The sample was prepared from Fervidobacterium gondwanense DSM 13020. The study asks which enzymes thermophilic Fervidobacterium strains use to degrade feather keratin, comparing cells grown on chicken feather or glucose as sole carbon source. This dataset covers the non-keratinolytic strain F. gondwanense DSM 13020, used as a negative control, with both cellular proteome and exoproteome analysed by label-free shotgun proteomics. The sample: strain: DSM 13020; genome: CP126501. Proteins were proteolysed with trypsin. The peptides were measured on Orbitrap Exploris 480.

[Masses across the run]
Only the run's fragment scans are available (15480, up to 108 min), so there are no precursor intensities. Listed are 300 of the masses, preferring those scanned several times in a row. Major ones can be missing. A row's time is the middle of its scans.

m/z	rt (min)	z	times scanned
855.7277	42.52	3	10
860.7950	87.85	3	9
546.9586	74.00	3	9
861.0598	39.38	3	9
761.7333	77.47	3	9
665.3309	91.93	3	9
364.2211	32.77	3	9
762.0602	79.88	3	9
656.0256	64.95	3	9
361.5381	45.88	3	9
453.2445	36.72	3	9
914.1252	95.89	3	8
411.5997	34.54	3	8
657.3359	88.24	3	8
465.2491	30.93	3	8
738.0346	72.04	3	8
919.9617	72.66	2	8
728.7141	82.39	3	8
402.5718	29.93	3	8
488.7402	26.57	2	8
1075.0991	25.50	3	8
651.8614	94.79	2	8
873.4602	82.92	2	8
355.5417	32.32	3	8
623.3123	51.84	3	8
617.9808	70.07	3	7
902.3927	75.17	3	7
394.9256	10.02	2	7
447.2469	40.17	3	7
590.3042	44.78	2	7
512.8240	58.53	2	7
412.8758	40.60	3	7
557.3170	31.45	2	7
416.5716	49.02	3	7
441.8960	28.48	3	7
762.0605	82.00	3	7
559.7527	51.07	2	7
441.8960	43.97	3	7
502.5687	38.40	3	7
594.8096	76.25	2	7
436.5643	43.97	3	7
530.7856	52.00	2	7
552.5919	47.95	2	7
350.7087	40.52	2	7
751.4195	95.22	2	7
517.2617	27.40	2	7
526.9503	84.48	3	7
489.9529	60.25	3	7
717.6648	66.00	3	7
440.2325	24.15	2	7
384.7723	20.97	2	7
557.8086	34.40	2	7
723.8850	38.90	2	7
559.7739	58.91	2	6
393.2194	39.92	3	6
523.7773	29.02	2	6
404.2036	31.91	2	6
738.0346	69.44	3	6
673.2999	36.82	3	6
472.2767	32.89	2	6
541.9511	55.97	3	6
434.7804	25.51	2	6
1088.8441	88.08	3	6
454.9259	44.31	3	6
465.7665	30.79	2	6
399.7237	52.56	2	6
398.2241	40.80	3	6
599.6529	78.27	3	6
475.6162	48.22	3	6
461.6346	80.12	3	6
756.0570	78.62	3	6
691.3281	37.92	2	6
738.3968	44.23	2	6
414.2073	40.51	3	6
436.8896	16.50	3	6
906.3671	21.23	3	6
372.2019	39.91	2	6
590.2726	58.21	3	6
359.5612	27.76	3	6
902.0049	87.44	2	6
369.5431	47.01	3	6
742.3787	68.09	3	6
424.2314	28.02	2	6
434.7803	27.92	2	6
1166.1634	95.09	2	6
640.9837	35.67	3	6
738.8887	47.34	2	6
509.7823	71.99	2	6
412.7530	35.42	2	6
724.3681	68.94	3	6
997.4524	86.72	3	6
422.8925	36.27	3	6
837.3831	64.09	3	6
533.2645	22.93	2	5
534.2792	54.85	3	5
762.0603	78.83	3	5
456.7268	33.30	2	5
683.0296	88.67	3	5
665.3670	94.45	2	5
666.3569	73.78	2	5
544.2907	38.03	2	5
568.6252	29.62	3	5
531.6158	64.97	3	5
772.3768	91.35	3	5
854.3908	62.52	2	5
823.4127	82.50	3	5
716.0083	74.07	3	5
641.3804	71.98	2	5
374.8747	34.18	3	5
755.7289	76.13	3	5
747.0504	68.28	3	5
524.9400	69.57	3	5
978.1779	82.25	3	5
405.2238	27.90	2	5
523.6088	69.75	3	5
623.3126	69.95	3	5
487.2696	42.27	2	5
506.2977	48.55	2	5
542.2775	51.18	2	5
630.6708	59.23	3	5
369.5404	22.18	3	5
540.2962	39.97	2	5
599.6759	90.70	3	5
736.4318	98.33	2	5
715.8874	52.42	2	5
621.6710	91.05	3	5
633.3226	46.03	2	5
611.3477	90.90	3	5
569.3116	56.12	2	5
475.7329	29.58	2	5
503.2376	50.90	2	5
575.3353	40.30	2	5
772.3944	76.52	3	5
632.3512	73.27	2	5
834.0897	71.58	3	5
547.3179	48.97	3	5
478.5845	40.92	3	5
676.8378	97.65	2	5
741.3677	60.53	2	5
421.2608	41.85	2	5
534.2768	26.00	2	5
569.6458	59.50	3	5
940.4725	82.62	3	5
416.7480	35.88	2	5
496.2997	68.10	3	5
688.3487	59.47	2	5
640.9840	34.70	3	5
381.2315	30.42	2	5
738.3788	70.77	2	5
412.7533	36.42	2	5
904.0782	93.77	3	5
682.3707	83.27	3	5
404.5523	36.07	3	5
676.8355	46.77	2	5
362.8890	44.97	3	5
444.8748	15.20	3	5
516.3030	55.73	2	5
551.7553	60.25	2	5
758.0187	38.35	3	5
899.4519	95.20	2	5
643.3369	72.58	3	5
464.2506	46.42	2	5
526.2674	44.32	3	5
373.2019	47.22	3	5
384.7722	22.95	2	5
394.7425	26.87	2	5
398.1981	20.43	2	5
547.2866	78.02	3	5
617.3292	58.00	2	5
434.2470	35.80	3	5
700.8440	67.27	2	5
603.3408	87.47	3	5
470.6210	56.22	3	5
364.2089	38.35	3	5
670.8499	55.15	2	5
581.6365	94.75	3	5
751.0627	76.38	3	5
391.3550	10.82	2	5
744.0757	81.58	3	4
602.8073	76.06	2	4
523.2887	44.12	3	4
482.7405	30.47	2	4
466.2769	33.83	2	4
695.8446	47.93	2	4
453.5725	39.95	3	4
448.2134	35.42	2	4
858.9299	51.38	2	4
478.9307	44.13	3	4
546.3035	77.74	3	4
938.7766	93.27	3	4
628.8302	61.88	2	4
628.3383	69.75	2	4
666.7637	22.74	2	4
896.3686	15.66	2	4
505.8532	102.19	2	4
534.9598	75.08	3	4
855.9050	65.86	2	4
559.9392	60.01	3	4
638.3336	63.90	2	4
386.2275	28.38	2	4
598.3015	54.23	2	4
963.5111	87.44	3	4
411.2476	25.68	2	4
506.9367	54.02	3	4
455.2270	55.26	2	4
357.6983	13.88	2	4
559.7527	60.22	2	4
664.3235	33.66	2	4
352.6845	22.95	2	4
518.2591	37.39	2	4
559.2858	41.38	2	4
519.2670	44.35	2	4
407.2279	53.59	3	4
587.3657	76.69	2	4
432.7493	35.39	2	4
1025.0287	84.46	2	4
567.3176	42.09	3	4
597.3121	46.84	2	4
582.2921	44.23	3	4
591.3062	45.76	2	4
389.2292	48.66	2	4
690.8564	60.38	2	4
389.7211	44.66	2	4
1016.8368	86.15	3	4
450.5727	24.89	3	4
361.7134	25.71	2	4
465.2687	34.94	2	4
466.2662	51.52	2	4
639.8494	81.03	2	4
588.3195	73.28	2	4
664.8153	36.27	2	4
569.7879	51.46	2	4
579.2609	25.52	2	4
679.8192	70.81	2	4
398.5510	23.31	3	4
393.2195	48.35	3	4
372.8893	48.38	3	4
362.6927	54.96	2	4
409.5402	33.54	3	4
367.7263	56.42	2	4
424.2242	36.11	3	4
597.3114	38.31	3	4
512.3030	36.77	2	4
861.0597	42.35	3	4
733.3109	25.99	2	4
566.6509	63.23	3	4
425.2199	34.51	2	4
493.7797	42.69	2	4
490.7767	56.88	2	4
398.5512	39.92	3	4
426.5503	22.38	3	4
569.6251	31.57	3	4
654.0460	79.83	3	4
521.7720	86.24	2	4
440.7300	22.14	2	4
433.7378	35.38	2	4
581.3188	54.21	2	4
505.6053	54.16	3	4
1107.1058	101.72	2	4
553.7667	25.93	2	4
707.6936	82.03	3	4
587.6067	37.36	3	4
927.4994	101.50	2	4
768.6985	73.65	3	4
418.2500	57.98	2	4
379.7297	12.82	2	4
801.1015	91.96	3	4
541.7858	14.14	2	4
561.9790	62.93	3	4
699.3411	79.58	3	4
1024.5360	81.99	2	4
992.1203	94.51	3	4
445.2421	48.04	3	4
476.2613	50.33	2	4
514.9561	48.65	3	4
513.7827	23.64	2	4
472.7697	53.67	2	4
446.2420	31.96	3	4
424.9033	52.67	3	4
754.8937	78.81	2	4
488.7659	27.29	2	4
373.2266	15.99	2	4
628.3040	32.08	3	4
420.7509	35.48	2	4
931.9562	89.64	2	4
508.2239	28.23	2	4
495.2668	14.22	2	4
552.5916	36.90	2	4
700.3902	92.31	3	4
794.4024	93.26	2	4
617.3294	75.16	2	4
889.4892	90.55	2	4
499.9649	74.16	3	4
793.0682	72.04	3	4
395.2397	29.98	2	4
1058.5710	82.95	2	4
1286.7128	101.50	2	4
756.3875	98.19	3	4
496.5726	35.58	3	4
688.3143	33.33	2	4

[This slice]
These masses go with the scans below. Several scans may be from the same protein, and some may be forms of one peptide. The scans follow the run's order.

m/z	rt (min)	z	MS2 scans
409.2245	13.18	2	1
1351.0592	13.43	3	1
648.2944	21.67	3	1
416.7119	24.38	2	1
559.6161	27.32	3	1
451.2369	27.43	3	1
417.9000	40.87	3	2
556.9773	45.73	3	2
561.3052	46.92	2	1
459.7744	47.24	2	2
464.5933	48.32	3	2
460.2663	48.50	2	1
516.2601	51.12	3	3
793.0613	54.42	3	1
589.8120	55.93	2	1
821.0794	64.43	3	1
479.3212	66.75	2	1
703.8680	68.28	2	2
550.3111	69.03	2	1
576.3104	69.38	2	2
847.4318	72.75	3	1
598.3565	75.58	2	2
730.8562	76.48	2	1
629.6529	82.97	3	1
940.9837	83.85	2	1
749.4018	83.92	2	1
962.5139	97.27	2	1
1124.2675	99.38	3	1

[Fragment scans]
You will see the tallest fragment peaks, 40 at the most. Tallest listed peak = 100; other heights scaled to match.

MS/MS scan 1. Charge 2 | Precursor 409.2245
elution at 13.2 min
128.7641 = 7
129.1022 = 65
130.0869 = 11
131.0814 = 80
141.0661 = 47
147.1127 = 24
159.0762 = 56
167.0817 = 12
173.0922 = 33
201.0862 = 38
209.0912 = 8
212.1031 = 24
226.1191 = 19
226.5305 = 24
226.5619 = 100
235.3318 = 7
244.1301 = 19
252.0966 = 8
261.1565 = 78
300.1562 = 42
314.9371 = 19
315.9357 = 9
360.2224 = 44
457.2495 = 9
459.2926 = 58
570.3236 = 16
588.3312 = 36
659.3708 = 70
Assignment: GTAEVVNK
Posterior probability: 0.99
Source protein: Dihydrolipoyl dehydrogenase (SAMN02745226_00023, A0A1M7RQX1)
Labelled peaks: 129.10: y1-H2O | 130.09: y1-NH3 | 131.08: a2 | 141.07: b2-H2O | 147.11: y1 | 159.08: b2 | 173.09: internal-TA | 201.09: internal-AE | 212.10: b3-H2O | 244.13: y2-NH3 | 261.16: y2 | 300.16: internal-AEV | 360.22: y3 | 459.29: y4 | 570.32: y5-H2O | 588.33: y5 | 659.37: y6

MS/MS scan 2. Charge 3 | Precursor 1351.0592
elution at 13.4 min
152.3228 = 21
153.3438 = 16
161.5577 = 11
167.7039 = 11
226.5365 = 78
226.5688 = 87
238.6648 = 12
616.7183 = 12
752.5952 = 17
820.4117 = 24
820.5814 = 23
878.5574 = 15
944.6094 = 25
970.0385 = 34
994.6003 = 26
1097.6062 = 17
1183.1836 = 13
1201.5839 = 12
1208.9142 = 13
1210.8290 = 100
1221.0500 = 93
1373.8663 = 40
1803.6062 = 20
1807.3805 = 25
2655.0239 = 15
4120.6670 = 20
Assignment: no peptide assigned

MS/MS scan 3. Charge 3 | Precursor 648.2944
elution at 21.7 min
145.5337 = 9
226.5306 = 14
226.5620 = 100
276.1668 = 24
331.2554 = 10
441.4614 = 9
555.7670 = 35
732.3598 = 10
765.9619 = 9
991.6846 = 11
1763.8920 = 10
Assignment: EGTINC(cam)GTPGSHGGNLDTR
Posterior probability: 0.60
Other possibilities: other [0.40]
Source protein: Amidase (SAMN02745226_00074, A0A1M7RRM8), if the peptide is right
Labelled peaks: 276.17: y2 | 555.77: y11++ | 732.36: y7

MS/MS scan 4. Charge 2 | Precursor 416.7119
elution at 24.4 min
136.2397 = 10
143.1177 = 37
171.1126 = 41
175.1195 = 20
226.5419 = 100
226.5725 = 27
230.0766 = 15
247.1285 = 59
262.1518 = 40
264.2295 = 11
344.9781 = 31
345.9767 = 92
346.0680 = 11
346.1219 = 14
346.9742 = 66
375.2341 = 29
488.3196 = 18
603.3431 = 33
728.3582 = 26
Assignment: NDDLISR
Posterior probability: 0.99
Source protein: Glycogen synthase (glgA, A0A1M7T4Q8)
Labelled peaks: 175.12: y1 | 230.08: b2 | 262.15: y2 | 375.23: y3 | 488.32: y4 | 603.34: y5

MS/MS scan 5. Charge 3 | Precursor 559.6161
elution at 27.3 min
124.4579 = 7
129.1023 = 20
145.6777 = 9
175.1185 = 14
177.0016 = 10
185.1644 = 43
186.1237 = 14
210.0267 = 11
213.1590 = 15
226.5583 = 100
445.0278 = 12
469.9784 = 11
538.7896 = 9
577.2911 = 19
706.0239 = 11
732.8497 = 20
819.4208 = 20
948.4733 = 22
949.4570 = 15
Assignment: IVDSEGKEEISTVDR
Posterior probability: 0.90
Source protein: Dihydrolipoyl dehydrogenase (SAMN02745226_00023, A0A1M7RQX1)
Labelled peaks: 175.12: y1 | 185.16: a2 | 186.12: internal-GK | 213.16: b2 | 538.79: y9++ | 577.29: y5 | 732.85: y13++ | 819.42: y7 | 948.47: y8

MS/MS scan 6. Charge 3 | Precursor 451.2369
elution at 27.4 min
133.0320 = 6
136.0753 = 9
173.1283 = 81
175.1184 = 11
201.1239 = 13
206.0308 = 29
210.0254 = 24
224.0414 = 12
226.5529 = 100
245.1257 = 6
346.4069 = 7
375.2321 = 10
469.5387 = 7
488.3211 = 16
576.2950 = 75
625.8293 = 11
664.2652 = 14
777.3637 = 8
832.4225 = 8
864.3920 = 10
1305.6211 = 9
Compared with scan 4, the neutral mass is about 519.28 Da heavier. The peaks in common include scan 4's y1, y3 and y4.
Assignment: TVYRNDDLISR
Posterior probability: 0.99
Source protein: Glycogen synthase (glgA, A0A1M7T4Q8)
Labelled peaks: 136.08: Y immonium | 173.13: a2 | 175.12: y1 | 201.12: b2 | 245.13: y2-NH3 | 375.23: y3 | 488.32: y4 | 576.30: y9++ | 625.83: y10++ | 832.42: y7 | 864.39: b7

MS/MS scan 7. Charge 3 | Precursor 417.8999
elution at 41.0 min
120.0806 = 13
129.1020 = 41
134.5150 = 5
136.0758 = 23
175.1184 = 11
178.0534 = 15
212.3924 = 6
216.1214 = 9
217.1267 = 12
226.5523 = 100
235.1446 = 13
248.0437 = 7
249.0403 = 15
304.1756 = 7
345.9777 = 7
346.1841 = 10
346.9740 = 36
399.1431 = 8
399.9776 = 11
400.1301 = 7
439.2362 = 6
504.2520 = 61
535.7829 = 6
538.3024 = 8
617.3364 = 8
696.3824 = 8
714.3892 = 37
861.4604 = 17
Assignment: VYKFPLSANGR
Posterior probability: 0.99
Source protein: Dihydrolipoyl dehydrogenase (SAMN02745226_00023, A0A1M7RQX1)
Labelled peaks: 120.08: F immonium | 136.08: Y immonium | 175.12: y1 | 235.14: a2 | 346.18: y3 | 439.24: internal-YKF | 504.25: y5 | 538.30: b4 | 617.34: y6 | 696.38: y7-H2O | 714.39: y7 | 861.46: y8

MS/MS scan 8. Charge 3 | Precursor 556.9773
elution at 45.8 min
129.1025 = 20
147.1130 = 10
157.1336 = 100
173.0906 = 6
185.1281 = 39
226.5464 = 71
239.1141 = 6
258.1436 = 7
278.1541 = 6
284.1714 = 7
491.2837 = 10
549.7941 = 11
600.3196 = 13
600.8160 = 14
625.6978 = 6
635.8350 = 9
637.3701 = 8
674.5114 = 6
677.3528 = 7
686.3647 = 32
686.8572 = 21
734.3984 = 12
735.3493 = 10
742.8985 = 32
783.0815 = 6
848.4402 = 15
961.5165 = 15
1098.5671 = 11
Assignment: ALLTATHLLDESKEK
Posterior probability: 0.99
Source protein: Dihydrolipoyl dehydrogenase (SAMN02745226_00023, A0A1M7RQX1)
Labelled peaks: 129.10: y1-H2O | 147.11: y1 | 157.13: a2 | 173.09: internal-TA | 185.13: b2 | 239.11: internal-TH | 258.14: y2-H2O | 491.28: y4 | 549.79: y9++ | 600.32: y10++ | 600.82: y10++ isotope | 635.84: y11++ | 677.35: y12-H2O++ | 686.36: y12++ | 734.40: y13-NH3++ | 735.35: y6 | 742.90: y13++ | 848.44: y7 | 961.52: y8 | 1098.57: y9

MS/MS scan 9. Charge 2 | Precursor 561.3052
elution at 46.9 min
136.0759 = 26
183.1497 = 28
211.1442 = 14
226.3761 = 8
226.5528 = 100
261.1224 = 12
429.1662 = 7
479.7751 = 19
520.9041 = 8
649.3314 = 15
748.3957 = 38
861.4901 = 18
Assignment: YPIVMNSVAK
Posterior probability: 0.90
Source protein: Malonyl CoA-acyl carrier protein transacylase (SAMN02745226_00609, A0A1M7S711)
Labelled peaks: 136.08: Y immonium | 183.15: internal-PI-CO | 211.14: internal-PI | 261.12: b2 | 479.78: y9++ | 649.33: y6 | 748.40: y7 | 861.49: y8

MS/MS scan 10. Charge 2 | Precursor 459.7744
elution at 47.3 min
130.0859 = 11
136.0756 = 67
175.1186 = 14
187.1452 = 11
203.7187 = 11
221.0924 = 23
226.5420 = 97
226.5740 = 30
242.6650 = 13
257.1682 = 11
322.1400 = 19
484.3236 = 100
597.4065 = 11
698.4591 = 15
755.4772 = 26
Assignment: YGTIPIVR
Posterior probability: 0.99
Source protein: Glycogen synthase (glgA, A0A1M7T4Q8)
Labelled peaks: 136.08: Y immonium | 175.12: y1 | 221.09: b2 | 242.67: y4++ | 322.14: b3 | 484.32: y4 | 597.41: y5 | 698.46: y6 | 755.48: y7

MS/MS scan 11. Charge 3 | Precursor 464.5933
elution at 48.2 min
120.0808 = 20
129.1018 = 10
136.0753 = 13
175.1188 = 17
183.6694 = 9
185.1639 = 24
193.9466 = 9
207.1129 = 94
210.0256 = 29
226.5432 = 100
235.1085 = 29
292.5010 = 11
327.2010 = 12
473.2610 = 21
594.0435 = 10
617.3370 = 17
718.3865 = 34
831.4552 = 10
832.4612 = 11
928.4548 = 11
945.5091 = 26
Assignment: SFVINLTEQGKR
Posterior probability: 0.99
Source protein: Malonyl CoA-acyl carrier protein transacylase (SAMN02745226_00609, A0A1M7S711)
Labelled peaks: 120.08: F immonium | 175.12: y1 | 207.11: a2 | 235.11: b2 | 327.20: internal-VIN | 473.26: y8++ | 617.34: y5 | 718.39: y6 | 831.46: y7 | 832.46: y7 isotope | 945.51: y8

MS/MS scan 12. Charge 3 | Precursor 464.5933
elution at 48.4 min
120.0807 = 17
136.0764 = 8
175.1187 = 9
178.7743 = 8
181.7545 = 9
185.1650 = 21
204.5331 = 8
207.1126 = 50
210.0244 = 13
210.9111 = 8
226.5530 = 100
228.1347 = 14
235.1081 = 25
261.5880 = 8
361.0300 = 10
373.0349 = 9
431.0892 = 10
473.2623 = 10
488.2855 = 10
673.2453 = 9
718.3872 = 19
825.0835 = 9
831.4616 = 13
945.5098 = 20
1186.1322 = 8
Same precursor as scan 11 and at about the same time. Shared peaks include scan 11's b2, y1, y6, y7, y8 and y8++.
Assignment: SFVINLTEQGKR
Posterior probability: 0.99
Source protein: Malonyl CoA-acyl carrier protein transacylase (SAMN02745226_00609, A0A1M7S711)
Labelled peaks: 120.08: F immonium | 175.12: y1 | 207.11: a2 | 228.13: internal-IN | 235.11: b2 | 473.26: y8++ | 488.29: y4 | 718.39: y6 | 831.46: y7 | 945.51: y8

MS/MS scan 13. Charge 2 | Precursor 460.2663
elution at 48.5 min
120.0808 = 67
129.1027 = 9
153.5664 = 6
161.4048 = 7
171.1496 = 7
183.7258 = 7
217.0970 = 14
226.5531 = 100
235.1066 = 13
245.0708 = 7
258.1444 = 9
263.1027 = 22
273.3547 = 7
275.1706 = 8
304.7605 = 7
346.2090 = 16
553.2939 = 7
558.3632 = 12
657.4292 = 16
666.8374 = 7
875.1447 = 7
Assignment: FDVVLAQK
Posterior probability: 0.99
Source protein: Glycogen synthase (glgA, A0A1M7T4Q8)
Labelled peaks: 120.08: F immonium | 129.10: y1-H2O | 235.11: a2 | 258.14: y2-NH3 | 263.10: b2 | 275.17: y2 | 346.21: y3 | 558.36: y5 | 657.43: y6

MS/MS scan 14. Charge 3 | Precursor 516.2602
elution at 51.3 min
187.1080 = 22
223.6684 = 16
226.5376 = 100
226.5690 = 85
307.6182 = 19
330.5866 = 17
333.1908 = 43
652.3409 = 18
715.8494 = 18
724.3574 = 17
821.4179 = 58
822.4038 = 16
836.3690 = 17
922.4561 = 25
Assignment: VSGPFHTPYLDSAR
Posterior probability: 0.90
Source protein: Malonyl CoA-acyl carrier protein transacylase (SAMN02745226_00609, A0A1M7S711)
Labelled peaks: 187.11: b2 | 333.19: y3 | 715.85: y13-NH3++ | 724.36: y6 | 821.42: y7 | 922.46: y8

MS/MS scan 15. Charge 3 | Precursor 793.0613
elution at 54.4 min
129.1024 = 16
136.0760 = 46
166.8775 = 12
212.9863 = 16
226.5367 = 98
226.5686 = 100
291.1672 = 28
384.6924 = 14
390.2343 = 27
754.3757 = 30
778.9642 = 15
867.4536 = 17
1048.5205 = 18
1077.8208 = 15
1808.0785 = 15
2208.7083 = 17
Assignment: KYEGLYIANYNSNEQTVVSGK
Posterior probability: 0.90
Source protein: Malonyl CoA-acyl carrier protein transacylase (SAMN02745226_00609, A0A1M7S711)
Labelled peaks: 129.10: y1-H2O | 136.08: Y immonium | 291.17: y3 | 390.23: y4 | 754.38: b6 | 867.45: b7 | 1048.52: y10

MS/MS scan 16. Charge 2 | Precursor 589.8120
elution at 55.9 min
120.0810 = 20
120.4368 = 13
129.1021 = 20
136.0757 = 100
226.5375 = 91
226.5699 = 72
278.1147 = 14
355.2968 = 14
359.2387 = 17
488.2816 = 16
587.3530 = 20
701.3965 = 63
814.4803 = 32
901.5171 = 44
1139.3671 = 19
Assignment: GGYSINVELAR
Posterior probability: 0.99
Source protein: Alkaline phosphatase (SAMN02745226_00303, A0A1M7RXQ4)
Labelled peaks: 136.08: Y immonium | 278.11: b3 | 359.24: y3 | 488.28: y4 | 587.35: y5 | 701.40: y6 | 814.48: y7 | 901.52: y8

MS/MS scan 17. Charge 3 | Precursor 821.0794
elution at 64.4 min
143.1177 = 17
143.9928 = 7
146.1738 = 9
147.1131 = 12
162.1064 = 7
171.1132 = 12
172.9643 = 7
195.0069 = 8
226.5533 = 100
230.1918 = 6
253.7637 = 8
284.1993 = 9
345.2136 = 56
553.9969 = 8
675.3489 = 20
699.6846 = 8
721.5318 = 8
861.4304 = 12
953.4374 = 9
Assignment: VALIEKENLGGTC(cam)TNWGC(cam)IPTK
Posterior probability: 0.90
Source protein: Dihydrolipoyl dehydrogenase (SAMN02745226_00023, A0A1M7RQX1)
Labelled peaks: 143.12: a2 | 147.11: y1 | 171.11: b2 | 284.20: b3 | 345.21: y3 | 675.35: y6 | 861.43: y7

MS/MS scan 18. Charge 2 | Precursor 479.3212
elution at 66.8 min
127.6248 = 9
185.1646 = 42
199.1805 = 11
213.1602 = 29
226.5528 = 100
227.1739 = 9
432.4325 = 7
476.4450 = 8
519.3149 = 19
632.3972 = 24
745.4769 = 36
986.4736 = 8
Assignment: VLILGLTTK
Posterior probability: 0.90
Source protein: 2',3'-cyclic-nucleotide 2'-phosphodiesterase / 3'-nucleotidase (SAMN02745226_00951, A0A1M7SJK9)
Labelled peaks: 185.16: a2 | 199.18: internal-LI-CO | 213.16: b2 | 227.17: internal-LI | 519.31: y5 | 632.40: y6 | 745.48: y7

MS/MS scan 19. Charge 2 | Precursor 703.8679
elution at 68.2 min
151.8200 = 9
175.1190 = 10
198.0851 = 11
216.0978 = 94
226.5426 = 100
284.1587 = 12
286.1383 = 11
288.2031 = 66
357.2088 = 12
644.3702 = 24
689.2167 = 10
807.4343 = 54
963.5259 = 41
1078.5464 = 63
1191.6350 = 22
Assignment: TNIDGVYAIGDIR
Posterior probability: 0.99
Source protein: Dihydrolipoyl dehydrogenase (SAMN02745226_00023, A0A1M7RQX1)
Labelled peaks: 175.12: y1 | 198.09: b2-H2O | 216.10: b2 | 286.14: internal-IDG | 288.20: y2 | 644.37: y6 | 807.43: y7 | 963.53: y9 | 1078.55: y10 | 1191.64: y11

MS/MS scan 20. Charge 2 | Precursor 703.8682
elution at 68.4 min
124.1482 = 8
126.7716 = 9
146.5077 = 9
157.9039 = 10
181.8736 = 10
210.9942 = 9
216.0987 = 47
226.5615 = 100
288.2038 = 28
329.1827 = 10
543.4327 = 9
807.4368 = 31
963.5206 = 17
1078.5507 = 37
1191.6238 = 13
Same precursor as scan 19 and at about the same time. The peaks in common include that scan's b2, y2, y7, y9, y10 and y11.
Assignment: TNIDGVYAIGDIR
Posterior probability: 0.90
Source protein: Dihydrolipoyl dehydrogenase (SAMN02745226_00023, A0A1M7RQX1)
Labelled peaks: 216.10: b2 | 288.20: y2 | 329.18: b3 | 807.44: y7 | 963.52: y9 | 1078.55: y10 | 1191.62: y11

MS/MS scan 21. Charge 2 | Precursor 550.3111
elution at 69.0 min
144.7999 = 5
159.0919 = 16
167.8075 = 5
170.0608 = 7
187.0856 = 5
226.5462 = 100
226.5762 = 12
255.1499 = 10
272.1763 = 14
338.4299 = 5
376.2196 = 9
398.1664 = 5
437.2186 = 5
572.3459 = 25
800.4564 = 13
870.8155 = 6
Assignment: WLDIPVGTAK
Posterior probability: 0.90
Source protein: 2',3'-cyclic-nucleotide 2'-phosphodiesterase / 3'-nucleotidase (SAMN02745226_00951, A0A1M7SJK9)
Labelled peaks: 159.09: W immonium | 272.18: a2 | 376.22: y4 | 572.35: y6 | 800.46: y8

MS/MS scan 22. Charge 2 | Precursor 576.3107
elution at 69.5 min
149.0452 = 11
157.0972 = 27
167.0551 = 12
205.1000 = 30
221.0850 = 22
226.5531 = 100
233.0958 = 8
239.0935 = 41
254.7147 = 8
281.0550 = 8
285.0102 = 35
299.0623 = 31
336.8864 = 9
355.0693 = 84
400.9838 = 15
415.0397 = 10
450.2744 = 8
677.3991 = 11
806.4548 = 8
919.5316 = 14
Assignment: TMLENIGFVK
Posterior probability: 0.90
Source protein: Dihydrolipoyl dehydrogenase (SAMN02745226_00023, A0A1M7RQX1)
Labelled peaks: 205.10: a2 | 233.10: b2 | 450.27: y4 | 677.40: y6 | 806.45: y7 | 919.53: y8

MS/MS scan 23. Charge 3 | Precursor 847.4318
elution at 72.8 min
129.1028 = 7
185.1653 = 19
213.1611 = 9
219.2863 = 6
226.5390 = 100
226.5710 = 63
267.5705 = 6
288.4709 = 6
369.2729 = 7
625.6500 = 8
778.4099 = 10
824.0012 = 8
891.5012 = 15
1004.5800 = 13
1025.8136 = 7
Assignment: IVELADHILPYEDDDVADEIKK
Posterior probability: 0.60
Other possibilities: other [0.40]
Source protein: Dihydrolipoyl dehydrogenase (SAMN02745226_00023, A0A1M7RQX1), if the peptide is right
Labelled peaks: 129.10: y1-H2O | 185.17: a2 | 213.16: b2 | 778.41: b7 | 891.50: b8 | 1004.58: b9

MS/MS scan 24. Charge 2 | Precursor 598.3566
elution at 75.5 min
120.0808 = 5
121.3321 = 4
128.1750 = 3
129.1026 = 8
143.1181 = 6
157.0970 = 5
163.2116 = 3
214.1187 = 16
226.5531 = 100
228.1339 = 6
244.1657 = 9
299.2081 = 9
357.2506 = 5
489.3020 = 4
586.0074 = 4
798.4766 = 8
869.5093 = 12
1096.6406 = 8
Assignment: VGGLADVVGALPK
Posterior probability: 0.99
Source protein: Glycogen synthase (glgA, A0A1M7T4Q8)
Labelled peaks: 129.10: a2 | 157.10: b2 | 214.12: b3 | 228.13: internal-GGL | 244.17: y2 | 357.25: y3 | 798.48: y8 | 869.51: y9 | 1096.64: y12

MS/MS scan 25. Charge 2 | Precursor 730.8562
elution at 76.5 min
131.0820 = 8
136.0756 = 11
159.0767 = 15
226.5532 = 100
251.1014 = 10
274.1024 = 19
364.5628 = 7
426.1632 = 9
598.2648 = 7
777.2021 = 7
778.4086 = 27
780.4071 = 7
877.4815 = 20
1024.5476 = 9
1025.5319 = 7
Assignment: SADYFVFENGLAK
Posterior probability: 0.90
Source protein: 2',3'-cyclic-nucleotide 2'-phosphodiesterase / 3'-nucleotidase (SAMN02745226_00951, A0A1M7SJK9)
Labelled peaks: 131.08: a2 | 136.08: Y immonium | 159.08: b2 | 274.10: b3 | 426.16: internal-DYF | 778.41: y7 | 877.48: y8 | 1024.55: y9

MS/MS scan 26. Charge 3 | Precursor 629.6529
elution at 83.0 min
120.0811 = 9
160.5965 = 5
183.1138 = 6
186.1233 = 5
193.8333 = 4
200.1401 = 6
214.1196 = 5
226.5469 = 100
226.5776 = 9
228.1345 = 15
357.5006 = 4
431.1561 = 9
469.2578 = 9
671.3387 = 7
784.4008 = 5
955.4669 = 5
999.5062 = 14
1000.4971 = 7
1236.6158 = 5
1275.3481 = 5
Assignment: INVEGFDLSQIMAHANK
Posterior probability: 0.90
Source protein: Dihydrolipoyl dehydrogenase (SAMN02745226_00023, A0A1M7RQX1)
Labelled peaks: 120.08: F immonium | 200.14: a2 | 228.13: b2 | 469.26: y4 | 671.34: y6 | 784.40: y7 | 999.51: y9

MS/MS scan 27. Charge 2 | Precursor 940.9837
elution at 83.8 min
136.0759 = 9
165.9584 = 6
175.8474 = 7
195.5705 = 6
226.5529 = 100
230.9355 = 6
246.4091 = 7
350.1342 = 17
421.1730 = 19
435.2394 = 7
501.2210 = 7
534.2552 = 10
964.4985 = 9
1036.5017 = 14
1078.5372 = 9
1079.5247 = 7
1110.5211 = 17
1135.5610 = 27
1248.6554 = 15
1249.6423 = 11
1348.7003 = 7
Assignment: SFDAIVIGGGPGGYVC(cam)AIK
Posterior probability: 0.90
Source protein: Dihydrolipoyl dehydrogenase (SAMN02745226_00023, A0A1M7RQX1)
Labelled peaks: 136.08: Y immonium | 350.13: b3 | 421.17: b4 | 534.26: b5 | 964.50: y9 | 1078.54: y11 | 1135.56: y12 | 1248.66: y13

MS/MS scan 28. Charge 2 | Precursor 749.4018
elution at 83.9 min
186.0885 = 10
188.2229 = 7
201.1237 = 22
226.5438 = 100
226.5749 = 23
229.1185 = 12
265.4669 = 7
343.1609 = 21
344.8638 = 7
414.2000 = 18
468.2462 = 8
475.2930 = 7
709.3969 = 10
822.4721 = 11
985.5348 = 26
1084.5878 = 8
Assignment: DINAVYIYANTLK
Posterior probability: 0.99
Source protein: 2',3'-cyclic-nucleotide 2'-phosphodiesterase / 3'-nucleotidase (SAMN02745226_00951, A0A1M7SJK9)
Labelled peaks: 186.09: internal-NA | 201.12: a2 | 229.12: b2 | 343.16: b3 | 414.20: b4 | 475.29: y4 | 709.40: y6 | 822.47: y7 | 985.53: y8 | 1084.59: y9

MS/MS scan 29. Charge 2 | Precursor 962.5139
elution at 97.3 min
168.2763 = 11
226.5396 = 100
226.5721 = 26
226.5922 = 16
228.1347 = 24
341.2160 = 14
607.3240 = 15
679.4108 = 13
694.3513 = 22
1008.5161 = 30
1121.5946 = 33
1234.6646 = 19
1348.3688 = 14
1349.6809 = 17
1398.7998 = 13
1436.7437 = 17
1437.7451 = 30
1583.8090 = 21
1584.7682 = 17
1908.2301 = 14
Assignment: GGIIFSDIINTVSPTYAR
Posterior probability: 0.99
Source protein: Glycogen synthase (glgA, A0A1M7T4Q8)
Labelled peaks: 228.13: b3 | 341.22: b4 | 607.32: y5 | 694.35: y6 | 1008.52: y9 | 1121.59: y10 | 1234.66: y11 | 1349.68: y12 | 1436.74: y13 | 1437.75: y13 isotope | 1583.81: y14

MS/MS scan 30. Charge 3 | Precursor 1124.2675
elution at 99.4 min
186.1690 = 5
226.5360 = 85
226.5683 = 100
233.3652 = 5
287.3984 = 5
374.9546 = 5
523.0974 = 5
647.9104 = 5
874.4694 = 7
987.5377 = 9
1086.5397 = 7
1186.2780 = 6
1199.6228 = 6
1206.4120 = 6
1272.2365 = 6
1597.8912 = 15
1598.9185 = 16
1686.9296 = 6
Assignment: VIADKDDETVLGMSIVSPVATELIMEGVIAVR
Posterior probability: 0.60
Other possibilities: other [0.40]
Source protein: Dihydrolipoyl dehydrogenase (SAMN02745226_00023, A0A1M7RQX1), if the peptide is right
Labelled peaks: 874.47: y8 | 1086.54: b10 | 1199.62: b11 | 1597.89: y15

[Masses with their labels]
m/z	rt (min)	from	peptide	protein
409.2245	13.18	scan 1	GTAEVVNK	Dihydrolipoyl dehydrogenase (A0A1M7RQX1)
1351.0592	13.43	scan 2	unlabelled	-
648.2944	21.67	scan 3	EGTINC(cam)GTPGSHGGNLDTR (uncertain)	Amidase (A0A1M7RRM8), if the peptide is right
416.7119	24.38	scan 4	NDDLISR	glgA
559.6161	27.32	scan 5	IVDSEGKEEISTVDR	Dihydrolipoyl dehydrogenase (A0A1M7RQX1)
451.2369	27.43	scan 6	TVYRNDDLISR	glgA
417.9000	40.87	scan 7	VYKFPLSANGR	Dihydrolipoyl dehydrogenase (A0A1M7RQX1)
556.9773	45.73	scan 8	ALLTATHLLDESKEK	Dihydrolipoyl dehydrogenase (A0A1M7RQX1)
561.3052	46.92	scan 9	YPIVMNSVAK	Malonyl CoA-acyl carrier protein transacylase (A0A1M7S711)
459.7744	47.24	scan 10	YGTIPIVR	glgA
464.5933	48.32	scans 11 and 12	SFVINLTEQGKR	Malonyl CoA-acyl carrier protein transacylase (A0A1M7S711)
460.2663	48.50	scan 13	FDVVLAQK	glgA
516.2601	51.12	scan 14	VSGPFHTPYLDSAR	Malonyl CoA-acyl carrier protein transacylase (A0A1M7S711)
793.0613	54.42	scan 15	KYEGLYIANYNSNEQTVVSGK	Malonyl CoA-acyl carrier protein transacylase (A0A1M7S711)
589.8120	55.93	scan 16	GGYSINVELAR	Alkaline phosphatase (A0A1M7RXQ4)
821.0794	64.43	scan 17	VALIEKENLGGTC(cam)TNWGC(cam)IPTK	Dihydrolipoyl dehydrogenase (A0A1M7RQX1)
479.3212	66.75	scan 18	VLILGLTTK	2',3'-cyclic-nucleotide 2'-phosphodiesterase / 3'-nucleotidase (A0A1M7SJK9)
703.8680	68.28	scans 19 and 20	TNIDGVYAIGDIR	Dihydrolipoyl dehydrogenase (A0A1M7RQX1)
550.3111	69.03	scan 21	WLDIPVGTAK	2',3'-cyclic-nucleotide 2'-phosphodiesterase / 3'-nucleotidase (A0A1M7SJK9)
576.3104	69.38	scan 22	TMLENIGFVK	Dihydrolipoyl dehydrogenase (A0A1M7RQX1)
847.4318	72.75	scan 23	IVELADHILPYEDDDVADEIKK (uncertain)	Dihydrolipoyl dehydrogenase (A0A1M7RQX1), if the peptide is right
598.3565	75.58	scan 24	VGGLADVVGALPK	glgA
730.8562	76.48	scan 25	SADYFVFENGLAK	2',3'-cyclic-nucleotide 2'-phosphodiesterase / 3'-nucleotidase (A0A1M7SJK9)
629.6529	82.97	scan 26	INVEGFDLSQIMAHANK	Dihydrolipoyl dehydrogenase (A0A1M7RQX1)
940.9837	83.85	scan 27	SFDAIVIGGGPGGYVC(cam)AIK	Dihydrolipoyl dehydrogenase (A0A1M7RQX1)
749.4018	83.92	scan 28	DINAVYIYANTLK	2',3'-cyclic-nucleotide 2'-phosphodiesterase / 3'-nucleotidase (A0A1M7SJK9)
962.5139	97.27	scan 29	GGIIFSDIINTVSPTYAR	glgA
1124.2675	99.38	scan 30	VIADKDDETVLGMSIVSPVATELIMEGVIAVR (uncertain)	Dihydrolipoyl dehydrogenase (A0A1M7RQX1), if the peptide is right

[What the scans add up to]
- Scans 1, 5, 7, 8, 17, 19, 20, 22, 26 and 27: 9 peptides of Dihydrolipoyl dehydrogenase (SAMN02745226_00023, A0A1M7RQX1). These scans cover residues 2-20, 28-64, 72-88, 111-118, 246-260, 294-306, 365-375 and 378-387 of its 455 residues. Scans 23 and 30 may belong here too.
- Scans 4, 6, 10, 13, 24 and 29: 6 peptides of Glycogen synthase (glgA, A0A1M7T4Q8). These scans cover residues 16-28, 152-162, 209-226, 361-368 and 395-402 of its 484 residues.
- Scans 9, 11, 12, 14 and 15: 4 peptides of Malonyl CoA-acyl carrier protein transacylase (SAMN02745226_00609, A0A1M7S711). These scans cover residues 145-165, 171-182, 188-201 and 218-227 of its 299 residues.
- Scans 18, 21, 25 and 28: 4 peptides of 2',3'-cyclic-nucleotide 2'-phosphodiesterase / 3'-nucleotidase (SAMN02745226_00951, A0A1M7SJK9). These scans cover residues 163-171, 326-335, 391-403 and 419-431 of its 598 residues.